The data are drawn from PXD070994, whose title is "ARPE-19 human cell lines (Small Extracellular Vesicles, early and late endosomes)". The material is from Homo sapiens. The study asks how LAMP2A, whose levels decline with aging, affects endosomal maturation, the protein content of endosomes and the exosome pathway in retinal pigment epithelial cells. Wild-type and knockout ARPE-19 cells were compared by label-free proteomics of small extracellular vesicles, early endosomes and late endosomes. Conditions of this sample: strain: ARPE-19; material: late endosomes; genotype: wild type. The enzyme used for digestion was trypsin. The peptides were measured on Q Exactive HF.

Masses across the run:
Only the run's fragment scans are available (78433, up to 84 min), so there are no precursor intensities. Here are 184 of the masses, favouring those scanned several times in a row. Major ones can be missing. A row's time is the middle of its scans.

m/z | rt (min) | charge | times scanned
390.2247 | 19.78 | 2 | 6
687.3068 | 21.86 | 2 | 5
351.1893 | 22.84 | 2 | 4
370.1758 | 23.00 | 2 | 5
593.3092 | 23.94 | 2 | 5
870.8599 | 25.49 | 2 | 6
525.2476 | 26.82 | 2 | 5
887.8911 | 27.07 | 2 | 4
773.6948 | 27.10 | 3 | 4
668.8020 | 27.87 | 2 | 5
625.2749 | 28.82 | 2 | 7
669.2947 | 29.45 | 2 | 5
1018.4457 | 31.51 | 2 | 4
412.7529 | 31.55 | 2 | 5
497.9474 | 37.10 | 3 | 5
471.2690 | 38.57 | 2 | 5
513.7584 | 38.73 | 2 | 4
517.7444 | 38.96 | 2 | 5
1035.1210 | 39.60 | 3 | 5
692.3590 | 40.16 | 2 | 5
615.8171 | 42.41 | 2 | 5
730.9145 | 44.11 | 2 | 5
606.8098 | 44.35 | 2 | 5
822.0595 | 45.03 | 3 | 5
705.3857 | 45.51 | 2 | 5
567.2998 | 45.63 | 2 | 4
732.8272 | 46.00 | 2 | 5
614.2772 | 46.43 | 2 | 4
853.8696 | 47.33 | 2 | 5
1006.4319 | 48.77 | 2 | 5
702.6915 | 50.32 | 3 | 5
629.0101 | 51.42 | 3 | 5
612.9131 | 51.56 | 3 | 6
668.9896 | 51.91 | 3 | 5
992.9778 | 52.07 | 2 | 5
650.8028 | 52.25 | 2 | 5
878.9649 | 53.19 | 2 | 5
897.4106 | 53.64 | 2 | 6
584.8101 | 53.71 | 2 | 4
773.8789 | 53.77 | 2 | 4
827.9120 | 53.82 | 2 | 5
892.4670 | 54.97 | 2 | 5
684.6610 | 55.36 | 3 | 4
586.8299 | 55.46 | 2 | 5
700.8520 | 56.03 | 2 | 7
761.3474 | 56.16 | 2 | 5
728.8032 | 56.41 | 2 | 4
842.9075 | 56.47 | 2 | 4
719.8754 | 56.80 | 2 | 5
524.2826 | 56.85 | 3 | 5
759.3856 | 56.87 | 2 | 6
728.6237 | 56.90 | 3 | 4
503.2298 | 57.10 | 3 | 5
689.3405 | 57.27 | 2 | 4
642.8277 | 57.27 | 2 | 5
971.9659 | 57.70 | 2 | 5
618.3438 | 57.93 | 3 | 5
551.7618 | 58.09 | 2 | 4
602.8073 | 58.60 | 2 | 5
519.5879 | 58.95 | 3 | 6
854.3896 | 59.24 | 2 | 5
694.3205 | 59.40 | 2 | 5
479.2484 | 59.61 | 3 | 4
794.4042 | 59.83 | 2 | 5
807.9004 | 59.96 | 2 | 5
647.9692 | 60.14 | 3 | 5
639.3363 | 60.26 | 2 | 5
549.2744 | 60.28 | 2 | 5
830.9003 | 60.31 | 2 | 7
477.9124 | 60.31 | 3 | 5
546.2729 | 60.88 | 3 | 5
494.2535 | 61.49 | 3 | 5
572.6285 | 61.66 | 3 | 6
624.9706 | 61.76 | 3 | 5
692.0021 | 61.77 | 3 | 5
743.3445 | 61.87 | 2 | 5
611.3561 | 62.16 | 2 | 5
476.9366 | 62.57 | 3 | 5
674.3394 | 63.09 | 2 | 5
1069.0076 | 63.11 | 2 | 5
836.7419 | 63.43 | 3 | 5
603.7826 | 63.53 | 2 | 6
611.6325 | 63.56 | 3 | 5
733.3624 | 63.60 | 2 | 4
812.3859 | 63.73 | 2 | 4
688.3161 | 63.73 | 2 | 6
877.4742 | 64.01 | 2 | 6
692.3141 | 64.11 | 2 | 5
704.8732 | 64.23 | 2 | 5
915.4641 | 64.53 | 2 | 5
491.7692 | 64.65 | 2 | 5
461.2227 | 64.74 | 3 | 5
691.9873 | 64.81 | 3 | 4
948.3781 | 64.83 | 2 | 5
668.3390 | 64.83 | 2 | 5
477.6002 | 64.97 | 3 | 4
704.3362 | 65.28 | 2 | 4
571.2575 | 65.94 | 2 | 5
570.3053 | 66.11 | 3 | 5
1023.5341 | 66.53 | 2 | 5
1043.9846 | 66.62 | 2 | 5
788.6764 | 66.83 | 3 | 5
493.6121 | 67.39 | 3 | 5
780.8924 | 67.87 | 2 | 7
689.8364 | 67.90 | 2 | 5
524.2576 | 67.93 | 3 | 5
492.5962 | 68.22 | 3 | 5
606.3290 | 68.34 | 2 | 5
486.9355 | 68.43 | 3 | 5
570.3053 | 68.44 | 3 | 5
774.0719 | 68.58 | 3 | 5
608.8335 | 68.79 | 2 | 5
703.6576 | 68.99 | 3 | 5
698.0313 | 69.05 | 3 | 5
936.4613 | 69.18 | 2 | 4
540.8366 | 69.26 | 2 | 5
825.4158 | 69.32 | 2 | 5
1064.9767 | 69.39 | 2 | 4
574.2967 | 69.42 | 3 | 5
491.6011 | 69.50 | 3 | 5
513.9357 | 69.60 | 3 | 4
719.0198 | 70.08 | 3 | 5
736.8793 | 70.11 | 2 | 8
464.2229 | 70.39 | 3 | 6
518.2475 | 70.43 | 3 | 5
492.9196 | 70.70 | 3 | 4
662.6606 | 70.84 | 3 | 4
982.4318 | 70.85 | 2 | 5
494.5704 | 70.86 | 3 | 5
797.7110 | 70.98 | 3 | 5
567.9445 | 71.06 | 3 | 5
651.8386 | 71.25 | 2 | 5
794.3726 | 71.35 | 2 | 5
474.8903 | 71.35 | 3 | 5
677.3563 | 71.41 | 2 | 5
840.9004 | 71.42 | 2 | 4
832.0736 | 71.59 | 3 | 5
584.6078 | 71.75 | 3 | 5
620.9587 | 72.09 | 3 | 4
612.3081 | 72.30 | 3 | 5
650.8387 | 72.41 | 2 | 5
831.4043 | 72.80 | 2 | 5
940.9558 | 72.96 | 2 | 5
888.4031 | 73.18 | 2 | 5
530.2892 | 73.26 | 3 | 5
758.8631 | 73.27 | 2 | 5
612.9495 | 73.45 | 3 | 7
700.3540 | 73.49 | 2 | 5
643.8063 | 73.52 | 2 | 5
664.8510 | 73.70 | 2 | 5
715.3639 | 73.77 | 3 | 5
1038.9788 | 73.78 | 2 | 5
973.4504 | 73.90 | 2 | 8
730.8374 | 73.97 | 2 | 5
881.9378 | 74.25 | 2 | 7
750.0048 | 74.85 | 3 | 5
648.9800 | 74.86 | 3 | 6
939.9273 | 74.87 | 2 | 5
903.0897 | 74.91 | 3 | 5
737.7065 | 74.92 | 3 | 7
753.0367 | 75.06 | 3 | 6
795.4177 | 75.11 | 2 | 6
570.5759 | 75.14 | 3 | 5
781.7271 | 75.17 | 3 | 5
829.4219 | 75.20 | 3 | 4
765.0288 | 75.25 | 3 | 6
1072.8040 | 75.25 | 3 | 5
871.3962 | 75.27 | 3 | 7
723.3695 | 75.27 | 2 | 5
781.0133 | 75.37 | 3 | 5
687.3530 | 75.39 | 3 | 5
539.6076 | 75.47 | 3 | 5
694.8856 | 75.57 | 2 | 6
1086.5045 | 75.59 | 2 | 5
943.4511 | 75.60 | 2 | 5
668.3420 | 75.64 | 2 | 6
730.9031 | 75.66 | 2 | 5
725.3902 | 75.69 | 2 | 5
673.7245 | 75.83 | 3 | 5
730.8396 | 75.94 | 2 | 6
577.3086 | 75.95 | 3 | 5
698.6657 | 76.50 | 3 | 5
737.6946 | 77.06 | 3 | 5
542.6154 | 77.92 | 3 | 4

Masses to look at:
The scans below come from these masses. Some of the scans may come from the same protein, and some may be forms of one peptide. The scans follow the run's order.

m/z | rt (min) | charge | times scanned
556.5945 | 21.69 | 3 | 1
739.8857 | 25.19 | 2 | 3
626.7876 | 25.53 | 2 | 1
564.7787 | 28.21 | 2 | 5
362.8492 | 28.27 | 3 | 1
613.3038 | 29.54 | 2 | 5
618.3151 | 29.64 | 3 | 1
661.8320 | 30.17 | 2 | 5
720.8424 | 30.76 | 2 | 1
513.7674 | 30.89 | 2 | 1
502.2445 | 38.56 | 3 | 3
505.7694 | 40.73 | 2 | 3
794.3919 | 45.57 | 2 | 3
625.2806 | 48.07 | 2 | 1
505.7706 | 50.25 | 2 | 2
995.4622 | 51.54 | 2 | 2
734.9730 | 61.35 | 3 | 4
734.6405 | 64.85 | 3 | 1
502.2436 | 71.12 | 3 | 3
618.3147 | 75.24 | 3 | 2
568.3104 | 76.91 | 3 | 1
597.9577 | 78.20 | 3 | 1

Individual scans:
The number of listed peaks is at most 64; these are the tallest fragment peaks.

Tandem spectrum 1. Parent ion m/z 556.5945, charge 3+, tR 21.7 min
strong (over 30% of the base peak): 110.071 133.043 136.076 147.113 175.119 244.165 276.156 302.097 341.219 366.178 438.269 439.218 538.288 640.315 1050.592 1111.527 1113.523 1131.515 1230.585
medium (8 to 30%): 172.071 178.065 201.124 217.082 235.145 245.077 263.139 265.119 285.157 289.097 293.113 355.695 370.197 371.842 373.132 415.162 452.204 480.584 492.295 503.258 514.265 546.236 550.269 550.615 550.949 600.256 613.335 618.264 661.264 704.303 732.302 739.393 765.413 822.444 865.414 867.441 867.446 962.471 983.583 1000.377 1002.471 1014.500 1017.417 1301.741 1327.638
Best match: C[+57.0215]QKEDANGNIVYEK (0.99)
Identified fragments:
147.113: y1
276.156: y2
439.218: y3
538.288: y4
765.413: y6
822.444: y7
289.097: b2
546.236: b4
661.264: b5
732.302: b6
1017.417: b9
415.162: b7-NH3++
1000.377: b9-NH3
133.043: a1
704.303: a6
285.157: internal GNI
136.076: imm Y
Probable second peptide in the scan: EVHHDIREDVPPPK (3+), giving y2 244.165, y3 341.219, b3 366.178, y4 438.269, b5 618.264, y9 1050.592, b9 1131.515, b10 1230.585, b11 1327.638

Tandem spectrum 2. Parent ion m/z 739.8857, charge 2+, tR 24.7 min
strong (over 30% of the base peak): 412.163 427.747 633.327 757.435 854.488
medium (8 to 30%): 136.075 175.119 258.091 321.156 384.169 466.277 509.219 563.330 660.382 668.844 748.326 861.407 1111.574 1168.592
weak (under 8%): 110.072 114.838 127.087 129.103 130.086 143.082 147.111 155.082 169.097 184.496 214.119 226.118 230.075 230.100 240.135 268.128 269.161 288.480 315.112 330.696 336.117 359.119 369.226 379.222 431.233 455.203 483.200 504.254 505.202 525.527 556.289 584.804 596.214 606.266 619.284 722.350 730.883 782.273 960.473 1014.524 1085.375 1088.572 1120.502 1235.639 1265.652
Best match: AAAPGPC[+57.0215]PPPPPPPR (0.99)
Identified fragments:
175.119: y1
369.226: y3
466.277: y4
563.330: y5
660.382: y6
757.435: y7
379.222: y7++
854.488: y8
427.747: y8++
1014.524: y9
1111.574: y10
556.289: y10++
1168.592: y11
584.804: y11++
1265.652: y12
633.327: y12++
668.844: y13++
143.082: b2
214.119: b3
730.883: precursor-H2O++
127.087: internal PG-CO
155.082: internal PG
169.097: internal AP
226.118: internal APG
240.135: internal AAP
258.091: internal PC[+57.0215]
315.112: internal GPC[+57.0215]
412.163: internal PGPC[+57.0215]
509.219: internal PGPC[+57.0215]P
606.266: internal PGPC[+57.0215]PP

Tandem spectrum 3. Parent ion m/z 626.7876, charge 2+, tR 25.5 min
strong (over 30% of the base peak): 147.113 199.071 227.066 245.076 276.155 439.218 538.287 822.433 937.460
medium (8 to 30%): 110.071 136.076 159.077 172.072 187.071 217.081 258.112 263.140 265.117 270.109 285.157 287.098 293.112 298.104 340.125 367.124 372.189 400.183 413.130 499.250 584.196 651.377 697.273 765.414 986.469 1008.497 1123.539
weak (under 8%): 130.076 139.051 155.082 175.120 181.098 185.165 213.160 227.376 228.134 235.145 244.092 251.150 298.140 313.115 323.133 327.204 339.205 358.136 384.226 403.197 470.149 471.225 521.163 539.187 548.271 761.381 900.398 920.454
Compared with scan 1, the neutral mass is about 415.20 Da lighter. Shared peaks include scan 1's y1, y2, y3, y4, y6 and y7.
Best match: EDAN[+0.9840]GNIVYEK (0.99)
Identified fragments:
147.113: y1
276.155: y2
439.218: y3
538.287: y4
651.377: y5
765.414: y6
822.433: y7
937.460: y8
1008.497: y9
245.076: b2
227.066: b2-H2O
298.104: b3-H2O
413.130: b4-H2O
470.149: b5-H2O
584.196: b6-H2O
697.273: b7-H2O
217.081: a2
159.077: internal DA-CO
172.072: internal GN
185.165: internal IV-CO
187.071: internal DA
213.160: internal IV
228.134: internal NI
235.145: internal VY-CO
244.092: internal AN[+0.9840]G
263.140: internal VY
265.117: internal YE-CO
285.157: internal GNI
287.098: internal N[+0.9840]GN
293.112: internal YE
327.204: internal NIV
358.136: internal AN[+0.9840]GN
384.226: internal GNIV
400.183: internal N[+0.9840]GNI
136.076: imm Y

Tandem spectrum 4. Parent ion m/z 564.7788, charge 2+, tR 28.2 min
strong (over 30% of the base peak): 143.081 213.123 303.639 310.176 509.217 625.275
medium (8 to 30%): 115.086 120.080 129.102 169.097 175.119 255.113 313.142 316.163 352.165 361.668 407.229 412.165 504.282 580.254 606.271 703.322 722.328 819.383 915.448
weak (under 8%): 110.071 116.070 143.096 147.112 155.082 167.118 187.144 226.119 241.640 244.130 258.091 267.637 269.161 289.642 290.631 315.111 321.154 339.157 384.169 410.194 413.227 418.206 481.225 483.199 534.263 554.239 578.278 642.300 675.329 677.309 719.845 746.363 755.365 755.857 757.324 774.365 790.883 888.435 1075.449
Compared with scan 2, the neutral mass is about 350.21 Da lighter. The peaks in common include scan 2's b2. Shifted by that mass: scan 2's y5 to 213.123 (y2 here), y6 to 310.176 (y3 here), y7 to 407.229 (y4 here), y8 to 504.282 (y5 here).
Best match: AAAPGPC[+57.0215]PPPPP (0.99)
Identified fragments:
116.070: y1
213.123: y2
310.176: y3
407.229: y4
504.282: y5
143.081: b2
625.275: b7
722.328: b8
819.383: b9
115.086: a2
155.082: internal PG
169.097: internal AP
226.119: internal APG
258.091: internal PC[+57.0215]
315.111: internal GPC[+57.0215]
412.165: internal PGPC[+57.0215]
509.217: internal PGPC[+57.0215]P
606.271: internal PGPC[+57.0215]PP

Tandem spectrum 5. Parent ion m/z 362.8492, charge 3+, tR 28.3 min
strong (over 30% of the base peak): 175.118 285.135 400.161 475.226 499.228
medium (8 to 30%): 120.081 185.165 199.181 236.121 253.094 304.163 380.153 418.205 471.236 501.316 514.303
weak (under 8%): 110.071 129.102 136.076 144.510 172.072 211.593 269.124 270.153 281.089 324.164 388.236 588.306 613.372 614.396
Best match: FHDVLGNER (0.99)
Identified fragments:
175.118: y1
304.163: y2
418.205: y3
475.226: y4
588.306: y5
285.135: b2
400.161: b3
499.228: b4
471.236: a4
172.072: internal GN
253.094: internal HD
110.071: imm H
120.081: imm F

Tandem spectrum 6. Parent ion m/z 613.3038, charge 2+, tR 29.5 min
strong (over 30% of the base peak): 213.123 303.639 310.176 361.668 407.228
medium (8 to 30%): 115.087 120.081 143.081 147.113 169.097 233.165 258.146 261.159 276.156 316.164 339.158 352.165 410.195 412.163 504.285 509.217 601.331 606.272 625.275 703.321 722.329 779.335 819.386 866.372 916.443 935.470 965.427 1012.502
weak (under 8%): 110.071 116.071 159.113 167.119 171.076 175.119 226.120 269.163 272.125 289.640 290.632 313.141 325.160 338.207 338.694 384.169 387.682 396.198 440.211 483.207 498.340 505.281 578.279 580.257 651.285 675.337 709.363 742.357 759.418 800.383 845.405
Compared with scan 4, this peptide measures about 97.05 Da heavier. Recurring here: that scan's b7, b8, b9, y1, y2, y3, y4 and y5.
Best match: AAAPGPC[+57.0215]PPPPPP (0.99)
Identified fragments:
116.071: y1
213.123: y2
310.176: y3
407.228: y4
504.285: y5
601.331: y6
1012.502: y10
143.081: b2
625.275: b7
722.329: b8
819.386: b9
916.443: b10
115.087: a2
226.120: internal APG
412.163: internal PGPC[+57.0215]
509.217: internal PGPC[+57.0215]P
606.272: internal PGPC[+57.0215]PP

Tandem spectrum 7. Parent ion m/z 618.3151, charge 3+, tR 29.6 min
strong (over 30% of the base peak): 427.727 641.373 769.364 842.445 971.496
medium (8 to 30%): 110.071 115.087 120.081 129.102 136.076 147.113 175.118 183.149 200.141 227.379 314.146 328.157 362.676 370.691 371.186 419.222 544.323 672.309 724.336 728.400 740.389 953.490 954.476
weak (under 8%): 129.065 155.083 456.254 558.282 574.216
Best match: HKEYNPIENSPGNVVR (0.99)
Identified fragments:
175.118: y1
544.323: y5
641.373: y6
728.400: y7
842.445: y8
971.496: y9
672.309: b5
769.364: b6
953.490: y9-H2O
954.476: y9-NH3
155.083: internal PG
110.071: imm H
136.076: imm Y

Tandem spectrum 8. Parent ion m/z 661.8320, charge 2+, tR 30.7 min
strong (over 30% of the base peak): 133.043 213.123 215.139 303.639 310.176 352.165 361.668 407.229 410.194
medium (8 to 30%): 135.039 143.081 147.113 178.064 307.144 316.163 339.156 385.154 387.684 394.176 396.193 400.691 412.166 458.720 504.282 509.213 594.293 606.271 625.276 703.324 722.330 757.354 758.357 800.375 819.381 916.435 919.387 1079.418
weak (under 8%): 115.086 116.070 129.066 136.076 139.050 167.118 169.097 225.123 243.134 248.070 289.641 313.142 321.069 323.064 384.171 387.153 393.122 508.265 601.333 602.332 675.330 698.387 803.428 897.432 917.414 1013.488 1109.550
Against scan 6, this peptide measures about 97.06 Da heavier. Shared peaks include that scan's b9, b10, y1, y2, y3, y4, y5 and y6. Shifted by that mass: scan 6's y10 to 1109.550 (y11 here).
Best match: AAAPGPC[+57.0215]PPPPPPP (0.99)
Identified fragments:
116.070: y1
213.123: y2
310.176: y3
407.229: y4
504.282: y5
601.333: y6
698.387: y7
1109.550: y11
143.081: b2
625.276: b7
722.330: b8
819.381: b9
916.435: b10
1013.488: b11
115.086: a2
412.166: internal PGPC[+57.0215]
606.271: internal PGPC[+57.0215]PP
133.043: imm C(cam)

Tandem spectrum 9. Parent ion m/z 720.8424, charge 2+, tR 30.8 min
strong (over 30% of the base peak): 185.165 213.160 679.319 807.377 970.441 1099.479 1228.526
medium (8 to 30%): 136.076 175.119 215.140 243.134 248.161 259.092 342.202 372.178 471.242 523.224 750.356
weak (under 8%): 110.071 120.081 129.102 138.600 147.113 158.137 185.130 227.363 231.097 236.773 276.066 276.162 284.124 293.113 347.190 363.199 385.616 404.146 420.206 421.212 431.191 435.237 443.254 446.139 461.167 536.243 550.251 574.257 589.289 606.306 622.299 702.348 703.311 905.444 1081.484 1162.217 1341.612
Best match: VLEEYGAGVC[+57.0215]STR (0.99)
Identified fragments:
175.119: y1
276.162: y2
363.199: y3
523.224: y4
622.299: y5
679.319: y6
750.356: y7
807.377: y8
970.441: y9
1099.479: y10
550.251: y10++
1228.526: y11
1341.612: y12
213.160: b2
342.202: b3
471.242: b4
1081.484: y10-H2O
185.165: a2
215.140: internal LE-CO
231.097: internal EE-CO
243.134: internal LE
259.092: internal EE
293.113: internal EY
372.178: internal LEE
136.076: imm Y

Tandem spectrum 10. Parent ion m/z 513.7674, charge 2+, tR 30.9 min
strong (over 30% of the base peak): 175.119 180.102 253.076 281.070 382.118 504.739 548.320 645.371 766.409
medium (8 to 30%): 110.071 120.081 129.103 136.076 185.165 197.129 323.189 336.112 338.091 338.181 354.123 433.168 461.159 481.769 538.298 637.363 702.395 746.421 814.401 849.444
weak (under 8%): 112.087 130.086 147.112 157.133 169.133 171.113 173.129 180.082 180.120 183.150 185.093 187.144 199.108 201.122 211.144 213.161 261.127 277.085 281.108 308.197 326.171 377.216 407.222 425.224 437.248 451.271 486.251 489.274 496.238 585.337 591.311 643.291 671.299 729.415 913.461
Best match: LM[+15.9949]EVTVYR (0.99)
Identified fragments:
175.119: y1
338.181: y2
437.248: y3
538.298: y4
637.363: y5
766.409: y6
913.461: y7
261.127: b2
849.444: y7-CH4SO
197.129: b2-CH4SO
326.171: b3-CH4SO
481.769: precursor-CH4SO++
112.087: imm R-NH3
136.076: imm Y

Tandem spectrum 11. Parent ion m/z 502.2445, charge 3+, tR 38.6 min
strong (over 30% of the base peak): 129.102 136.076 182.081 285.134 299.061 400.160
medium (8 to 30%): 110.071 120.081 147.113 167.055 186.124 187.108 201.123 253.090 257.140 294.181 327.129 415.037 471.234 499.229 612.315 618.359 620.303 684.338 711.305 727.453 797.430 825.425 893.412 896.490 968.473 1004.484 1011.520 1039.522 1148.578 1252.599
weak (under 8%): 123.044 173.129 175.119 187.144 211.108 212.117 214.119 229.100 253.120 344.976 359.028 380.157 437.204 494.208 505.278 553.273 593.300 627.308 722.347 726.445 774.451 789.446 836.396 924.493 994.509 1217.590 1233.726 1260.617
Compared with scan 5, the neutral mass is about 418.19 Da heavier. Shared peaks include that scan's b2, b3 and b4. Moved by the same mass: that scan's y1 to 593.300 (y5 here), y2 to 722.347 (y6 here), y3 to 836.396 (y7 here), y4 to 893.412 (y8 here).
Best match: FHDVLGNERPSAY (0.99)
Identified fragments:
182.081: y1
253.120: y2
437.204: y4
593.300: y5
722.347: y6
836.396: y7
893.412: y8
285.134: b2
400.160: b3
499.229: b4
612.315: b5
1252.599: b11
257.140: a2
471.234: a4
110.071: imm H
120.081: imm F
136.076: imm Y

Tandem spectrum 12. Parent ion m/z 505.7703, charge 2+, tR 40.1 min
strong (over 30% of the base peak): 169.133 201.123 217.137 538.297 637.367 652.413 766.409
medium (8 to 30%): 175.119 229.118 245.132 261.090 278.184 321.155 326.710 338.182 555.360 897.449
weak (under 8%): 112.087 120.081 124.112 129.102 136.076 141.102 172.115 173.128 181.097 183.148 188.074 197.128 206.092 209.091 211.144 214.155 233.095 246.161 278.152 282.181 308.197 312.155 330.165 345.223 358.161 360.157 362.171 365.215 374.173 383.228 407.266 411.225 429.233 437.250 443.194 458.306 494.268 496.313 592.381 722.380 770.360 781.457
Relative to scan 10, this peptide measures about 15.99 Da lighter. Shared peaks include scan 10's y1, y2, y3, y4, y5 and y6. Moved by the same mass: that scan's b2 to 245.132, y7 to 897.449.
Best match: LMEVTVYR (0.99)
Identified fragments:
175.119: y1
338.182: y2
437.250: y3
538.297: y4
637.367: y5
766.409: y6
897.449: y7
245.132: b2
374.173: b3
321.155: y2-NH3
217.137: a2
173.128: internal VT-CO
201.123: internal VT
229.118: internal EV
233.095: internal ME-CO
261.090: internal ME
312.155: internal EVT-H2O
330.165: internal EVT
360.157: internal MEV
429.233: internal EVTV
112.087: imm R-NH3
136.076: imm Y

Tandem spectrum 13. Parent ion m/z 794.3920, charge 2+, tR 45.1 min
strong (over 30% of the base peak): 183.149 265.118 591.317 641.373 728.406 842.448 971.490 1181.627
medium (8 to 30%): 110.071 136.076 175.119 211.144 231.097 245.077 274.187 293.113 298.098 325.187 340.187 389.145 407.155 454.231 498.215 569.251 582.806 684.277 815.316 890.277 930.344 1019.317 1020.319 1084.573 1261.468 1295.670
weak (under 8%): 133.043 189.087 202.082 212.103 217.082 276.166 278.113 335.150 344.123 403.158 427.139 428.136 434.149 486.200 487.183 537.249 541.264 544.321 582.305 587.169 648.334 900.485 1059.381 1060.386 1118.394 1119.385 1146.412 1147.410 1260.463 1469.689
Compared with scan 7, this peptide measures about 265.15 Da lighter. Recurring here: that scan's y1, y5, y6, y7, y8 and y9. Shifted by that mass: that scan's b5 to 407.155 (b3 here).
Best match: EYNPIENSPGNVVR (0.99)
Identified fragments:
175.119: y1
274.187: y2
544.321: y5
641.373: y6
728.406: y7
842.448: y8
971.490: y9
1084.573: y10
1181.627: y11
591.317: y11++
1295.670: y12
648.334: y12++
293.113: b2
407.155: b3
582.806: y11-NH3++
389.145: b3-H2O
486.200: b4-H2O
487.183: b4-NH3
265.118: a2
183.149: internal PI-CO
202.082: internal NS
211.144: internal PI
212.103: internal NP
278.113: internal YN
325.187: internal NPI
340.187: internal PIE
454.231: internal NPIE
541.264: internal PIENS
136.076: imm Y
Probable second peptide in the scan: HC[+57.0215]EC[+57.0215]STDEVNSEDMDAYC[+57.0215]R (3+), giving b2 298.098, y2 335.150, b3 427.139, y3 498.215, y4 569.251, b4 587.169, y5 684.277, y6 815.316, b7 890.277, y7 930.344, b8 1019.317, y8 1059.381, b9 1118.394, y9 1146.412, y10 1260.463

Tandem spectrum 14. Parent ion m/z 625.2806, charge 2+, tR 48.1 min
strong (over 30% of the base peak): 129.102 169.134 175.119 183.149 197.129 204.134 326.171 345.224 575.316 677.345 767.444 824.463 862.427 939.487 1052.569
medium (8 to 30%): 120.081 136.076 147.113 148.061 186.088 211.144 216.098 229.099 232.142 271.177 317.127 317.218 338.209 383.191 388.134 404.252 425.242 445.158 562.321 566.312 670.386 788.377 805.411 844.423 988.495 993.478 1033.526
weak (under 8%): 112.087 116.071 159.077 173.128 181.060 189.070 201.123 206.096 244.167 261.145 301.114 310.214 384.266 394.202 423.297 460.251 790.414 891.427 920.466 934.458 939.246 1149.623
Best match: C[+39.9949]IMGQDGTSLGK (0.75)
Identified fragments:
147.113: y1
204.134: y2
317.218: y3
404.252: y4
562.321: y6
677.345: y7
805.411: y8
862.427: y9
993.478: y10
388.134: b3
445.158: b4
129.102: y1-H2O
788.377: y8-NH3
394.202: y8-H2O++
844.423: y9-H2O
229.099: a2
301.114: internal GQD
317.127: internal MGQ

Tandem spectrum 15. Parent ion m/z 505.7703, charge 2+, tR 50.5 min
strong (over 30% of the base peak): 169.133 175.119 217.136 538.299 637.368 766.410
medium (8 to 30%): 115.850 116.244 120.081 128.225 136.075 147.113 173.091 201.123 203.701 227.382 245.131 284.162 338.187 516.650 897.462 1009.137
Same precursor as scan 12, but 10 min later. Shared peaks include scan 12's b2, y1, y2, y4, y5 and y6.
Best match: LMEVTVYR (0.99)
Identified fragments:
175.119: y1
338.187: y2
538.299: y4
637.368: y5
766.410: y6
245.131: b2
217.136: a2
201.123: internal VT
136.075: imm Y

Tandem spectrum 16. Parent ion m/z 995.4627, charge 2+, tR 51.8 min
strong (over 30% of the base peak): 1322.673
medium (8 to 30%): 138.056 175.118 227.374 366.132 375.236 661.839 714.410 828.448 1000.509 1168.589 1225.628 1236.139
Best match: SYDSNTPGPAGDNPLELSR (0.99)
Identified fragments:
175.118: y1
375.236: y3
714.410: y6
828.448: y7
1000.509: y9
1168.589: y11
1225.628: y12
1322.673: y13
661.839: y13++
366.132: b3

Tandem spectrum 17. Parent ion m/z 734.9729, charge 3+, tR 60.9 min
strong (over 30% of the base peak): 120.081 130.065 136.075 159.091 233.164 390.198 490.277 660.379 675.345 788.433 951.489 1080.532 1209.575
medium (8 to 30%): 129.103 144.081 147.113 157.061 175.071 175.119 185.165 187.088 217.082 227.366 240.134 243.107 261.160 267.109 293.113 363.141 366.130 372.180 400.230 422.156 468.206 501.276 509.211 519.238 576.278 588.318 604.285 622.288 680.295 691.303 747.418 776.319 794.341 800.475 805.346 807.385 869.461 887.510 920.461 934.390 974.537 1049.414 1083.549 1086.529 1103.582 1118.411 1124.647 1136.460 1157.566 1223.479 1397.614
Best match: EHNQLN[+0.9840]GWSSDENDWNEK (0.95)
Identified fragments:
147.113: y1
390.198: y3
576.278: y4
691.303: y5
805.346: y6
934.390: y7
1049.414: y8
1136.460: y9
1223.479: y10
267.109: b2
509.211: b4
622.288: b5
794.341: b7
129.103: y1-H2O
187.088: y3-NH3++
363.141: b3-H2O
604.285: b5-H2O
159.091: imm W

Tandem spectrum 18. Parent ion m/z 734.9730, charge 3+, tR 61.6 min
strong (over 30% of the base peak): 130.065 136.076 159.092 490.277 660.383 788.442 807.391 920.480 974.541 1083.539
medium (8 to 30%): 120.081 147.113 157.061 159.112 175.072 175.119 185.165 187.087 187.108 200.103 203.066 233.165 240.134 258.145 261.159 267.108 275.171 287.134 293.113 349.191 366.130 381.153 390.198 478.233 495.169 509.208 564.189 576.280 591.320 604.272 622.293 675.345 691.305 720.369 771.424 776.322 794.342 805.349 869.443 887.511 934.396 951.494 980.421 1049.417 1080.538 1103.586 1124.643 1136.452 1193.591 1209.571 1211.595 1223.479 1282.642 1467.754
Same precursor as scan 17. Shared peaks include that scan's y3, y4, y5, y6, y7, y8, y9 and y10.
Best match: EHNQLN[+0.9840]GWSSDENDWNEK (0.95)
Identified fragments:
147.113: y1
390.198: y3
576.280: y4
691.305: y5
805.349: y6
934.396: y7
1049.417: y8
1136.452: y9
1223.479: y10
267.108: b2
381.153: b3
509.208: b4
622.293: b5
794.342: b7
980.421: b8
258.145: y2-H2O
187.087: y3-NH3++
159.092: imm W

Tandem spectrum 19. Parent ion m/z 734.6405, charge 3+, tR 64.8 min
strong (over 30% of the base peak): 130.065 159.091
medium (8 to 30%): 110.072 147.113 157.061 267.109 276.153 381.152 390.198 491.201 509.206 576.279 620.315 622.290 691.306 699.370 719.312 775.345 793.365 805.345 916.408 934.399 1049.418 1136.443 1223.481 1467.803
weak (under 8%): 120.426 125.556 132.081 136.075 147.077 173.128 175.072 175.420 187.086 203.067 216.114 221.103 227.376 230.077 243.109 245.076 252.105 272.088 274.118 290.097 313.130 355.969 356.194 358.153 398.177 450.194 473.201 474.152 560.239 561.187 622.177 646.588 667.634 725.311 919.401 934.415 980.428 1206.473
Compared with scan 17, this peptide measures about 1.00 Da lighter. The peaks in common include scan 17's y3, y4, y5, y6, y7, y8, y9 and y10.
Best match: EHNQLNGWSSDENDWNEK (0.99)
Identified fragments:
147.113: y1
276.153: y2
390.198: y3
576.279: y4
691.306: y5
805.345: y6
934.399: y7
1049.418: y8
1136.443: y9
1223.481: y10
267.109: b2
381.152: b3
509.206: b4
622.290: b5
793.365: b7
187.086: y3-NH3++
491.201: b4-H2O
719.312: b6-NH3
775.345: b7-H2O
147.077: internal SS-CO
157.061: internal SS-H2O
175.072: internal SS
203.067: internal SD
230.077: internal ND
243.109: internal NQ
245.076: internal DE
272.088: internal SSD-H2O
274.118: internal WS
290.097: internal SSD
356.194: internal NQL
358.153: internal NGW
110.072: imm H
159.091: imm W

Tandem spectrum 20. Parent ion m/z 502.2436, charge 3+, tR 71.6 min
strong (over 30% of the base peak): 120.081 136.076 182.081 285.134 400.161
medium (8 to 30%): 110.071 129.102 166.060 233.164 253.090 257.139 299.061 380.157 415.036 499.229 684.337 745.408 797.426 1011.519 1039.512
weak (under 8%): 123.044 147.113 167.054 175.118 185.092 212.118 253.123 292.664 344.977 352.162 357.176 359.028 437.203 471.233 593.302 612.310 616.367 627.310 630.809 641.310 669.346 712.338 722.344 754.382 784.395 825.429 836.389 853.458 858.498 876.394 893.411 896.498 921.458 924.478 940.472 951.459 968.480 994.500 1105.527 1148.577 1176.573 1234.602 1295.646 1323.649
The same precursor as scan 11, but 33 min later. Shared peaks include scan 11's b4, b5, y1, y4, y5, y6, y7 and y8.
Best match: FHDVLGNERPSAY (0.99)
Identified fragments:
182.081: y1
437.203: y4
593.302: y5
722.344: y6
836.389: y7
893.411: y8
285.134: b2
400.161: b3
499.229: b4
612.310: b5
1323.649: b12
1234.602: b11-H2O
257.139: a2
471.233: a4
1295.646: a12
185.092: internal PS
352.162: internal HDV
110.071: imm H
120.081: imm F
136.076: imm Y

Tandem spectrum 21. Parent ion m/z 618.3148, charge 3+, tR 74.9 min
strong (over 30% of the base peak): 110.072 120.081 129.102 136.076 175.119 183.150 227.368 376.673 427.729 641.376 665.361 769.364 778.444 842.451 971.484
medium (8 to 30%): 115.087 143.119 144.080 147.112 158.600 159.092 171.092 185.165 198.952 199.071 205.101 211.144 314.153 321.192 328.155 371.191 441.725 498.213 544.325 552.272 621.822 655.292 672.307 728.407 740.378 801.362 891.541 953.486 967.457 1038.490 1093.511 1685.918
The same precursor as scan 7, but 45 min later. Recurring here: that scan's b5, b6, y1, y5, y6, y7, y8 and y9.
Best match: HKEYNPIENSPGNVVR (0.99)
Identified fragments:
175.119: y1
544.325: y5
641.376: y6
321.192: y6++
728.407: y7
842.451: y8
971.484: y9
672.307: b5
769.364: b6
441.725: b7++
953.486: y9-H2O
655.292: b5-NH3
376.673: b6-NH3++
183.150: internal PI-CO
211.144: internal PI
110.072: imm H
136.076: imm Y

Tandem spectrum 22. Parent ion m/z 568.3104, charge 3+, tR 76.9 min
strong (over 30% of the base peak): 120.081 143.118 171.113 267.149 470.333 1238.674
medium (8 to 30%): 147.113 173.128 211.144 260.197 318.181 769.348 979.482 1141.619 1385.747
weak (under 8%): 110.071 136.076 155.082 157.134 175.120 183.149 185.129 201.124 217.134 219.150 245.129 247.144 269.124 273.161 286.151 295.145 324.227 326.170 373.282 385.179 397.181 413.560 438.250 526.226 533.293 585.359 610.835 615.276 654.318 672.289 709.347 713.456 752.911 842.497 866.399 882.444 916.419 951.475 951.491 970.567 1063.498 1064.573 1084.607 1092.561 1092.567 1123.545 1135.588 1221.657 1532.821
Best match: AVFFPGNQEKDPLLK (0.99)
Identified fragments:
147.113: y1
260.197: y2
373.282: y3
470.333: y4
585.359: y5
713.456: y6
842.497: y7
970.567: y8
1084.607: y9
1141.619: y10
1238.674: y11
1385.747: y12
1532.821: y13
171.113: b2
318.181: b3
1221.657: y11-NH3
610.835: y11-H2O++
143.118: a2
155.082: internal PG
183.149: internal PL-CO
211.144: internal PL
217.134: internal FP-CO
219.150: internal VF-CO
245.129: internal FP
247.144: internal VF
267.149: internal FF-CO
269.124: internal PGN
295.145: internal FF
324.227: internal PLL
326.170: internal DPL
397.181: internal PGNQ
526.226: internal PGNQE
654.318: internal PGNQEK
120.081: imm F

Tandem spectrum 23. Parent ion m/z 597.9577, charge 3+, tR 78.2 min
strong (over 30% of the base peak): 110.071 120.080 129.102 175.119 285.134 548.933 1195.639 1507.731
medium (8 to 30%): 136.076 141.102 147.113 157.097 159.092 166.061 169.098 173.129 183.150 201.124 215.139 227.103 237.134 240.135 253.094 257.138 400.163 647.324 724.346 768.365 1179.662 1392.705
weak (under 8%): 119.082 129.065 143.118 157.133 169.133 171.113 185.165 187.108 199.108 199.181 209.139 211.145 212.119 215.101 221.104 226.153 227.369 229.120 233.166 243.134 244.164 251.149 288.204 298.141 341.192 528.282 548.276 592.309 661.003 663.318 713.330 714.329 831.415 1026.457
Against scan 11, the neutral mass is about 287.14 Da heavier. The peaks in common include scan 11's b2 and b3. Shifted by that mass: that scan's y4 to 724.346 (y6 here).
Best match: FHDVLGNERPSAYMR (0.90)
Identified fragments:
175.119: y1
724.346: y6
647.324: y11++
1392.705: y12
1507.731: y13
548.933: y14+++
285.134: b2
400.163: b3
257.138: a2
143.118: internal LG-CO
171.113: internal LG
187.108: internal DV-CO
215.101: internal DV
253.094: internal HD
341.192: internal RPS
110.071: imm H
120.080: imm F
136.076: imm Y

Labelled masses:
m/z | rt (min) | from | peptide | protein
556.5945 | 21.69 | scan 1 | C[+57.0215]QKEDANGNIVYEK | GPNMB
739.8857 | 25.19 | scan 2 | AAAPGPC[+57.0215]PPPPPPPR | GPNMB
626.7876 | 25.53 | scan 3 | EDAN[+0.9840]GNIVYEK | GPNMB
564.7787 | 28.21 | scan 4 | AAAPGPC[+57.0215]PPPPP | GPNMB
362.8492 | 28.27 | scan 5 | FHDVLGNER | GPNMB
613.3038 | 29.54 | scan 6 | AAAPGPC[+57.0215]PPPPPP | GPNMB
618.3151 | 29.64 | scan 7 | HKEYNPIENSPGNVVR | GPNMB
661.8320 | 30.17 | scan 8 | AAAPGPC[+57.0215]PPPPPPP | GPNMB
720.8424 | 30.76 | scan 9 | VLEEYGAGVC[+57.0215]STR | SPTLC2
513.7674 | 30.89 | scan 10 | LM[+15.9949]EVTVYR | GPNMB
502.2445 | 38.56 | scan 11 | FHDVLGNERPSAY | GPNMB
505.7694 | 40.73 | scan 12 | LMEVTVYR | GPNMB
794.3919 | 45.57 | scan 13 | EYNPIENSPGNVVR | GPNMB
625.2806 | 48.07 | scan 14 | C[+39.9949]IMGQDGTSLGK (uncertain) | SPTLC2, if the peptide is right
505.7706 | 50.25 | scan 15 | LMEVTVYR | GPNMB
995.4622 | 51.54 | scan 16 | SYDSNTPGPAGDNPLELSR | GPNMB
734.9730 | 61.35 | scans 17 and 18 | EHNQLN[+0.9840]GWSSDENDWNEK | GPNMB
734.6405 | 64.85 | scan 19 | EHNQLNGWSSDENDWNEK | GPNMB
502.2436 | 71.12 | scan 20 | FHDVLGNERPSAY | GPNMB
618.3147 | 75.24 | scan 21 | HKEYNPIENSPGNVVR | GPNMB
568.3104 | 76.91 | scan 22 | AVFFPGNQEKDPLLK | GPNMB
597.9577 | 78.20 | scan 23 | FHDVLGNERPSAYMR | GPNMB

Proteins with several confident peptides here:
- Scans 1, 2, 3, 4, 5, 6, 7, 8, 10, 11, 12, 13, 15, 16, 17, 18, 19, 20, 21, 22 and 23: 15 peptides of Transmembrane glycoprotein NMB (GPNMB, Q14956). These scans cover residues 25-57, 105-118, 207-214, 317-331, 345-363, 522-537 and 550-564 of its 572 residues.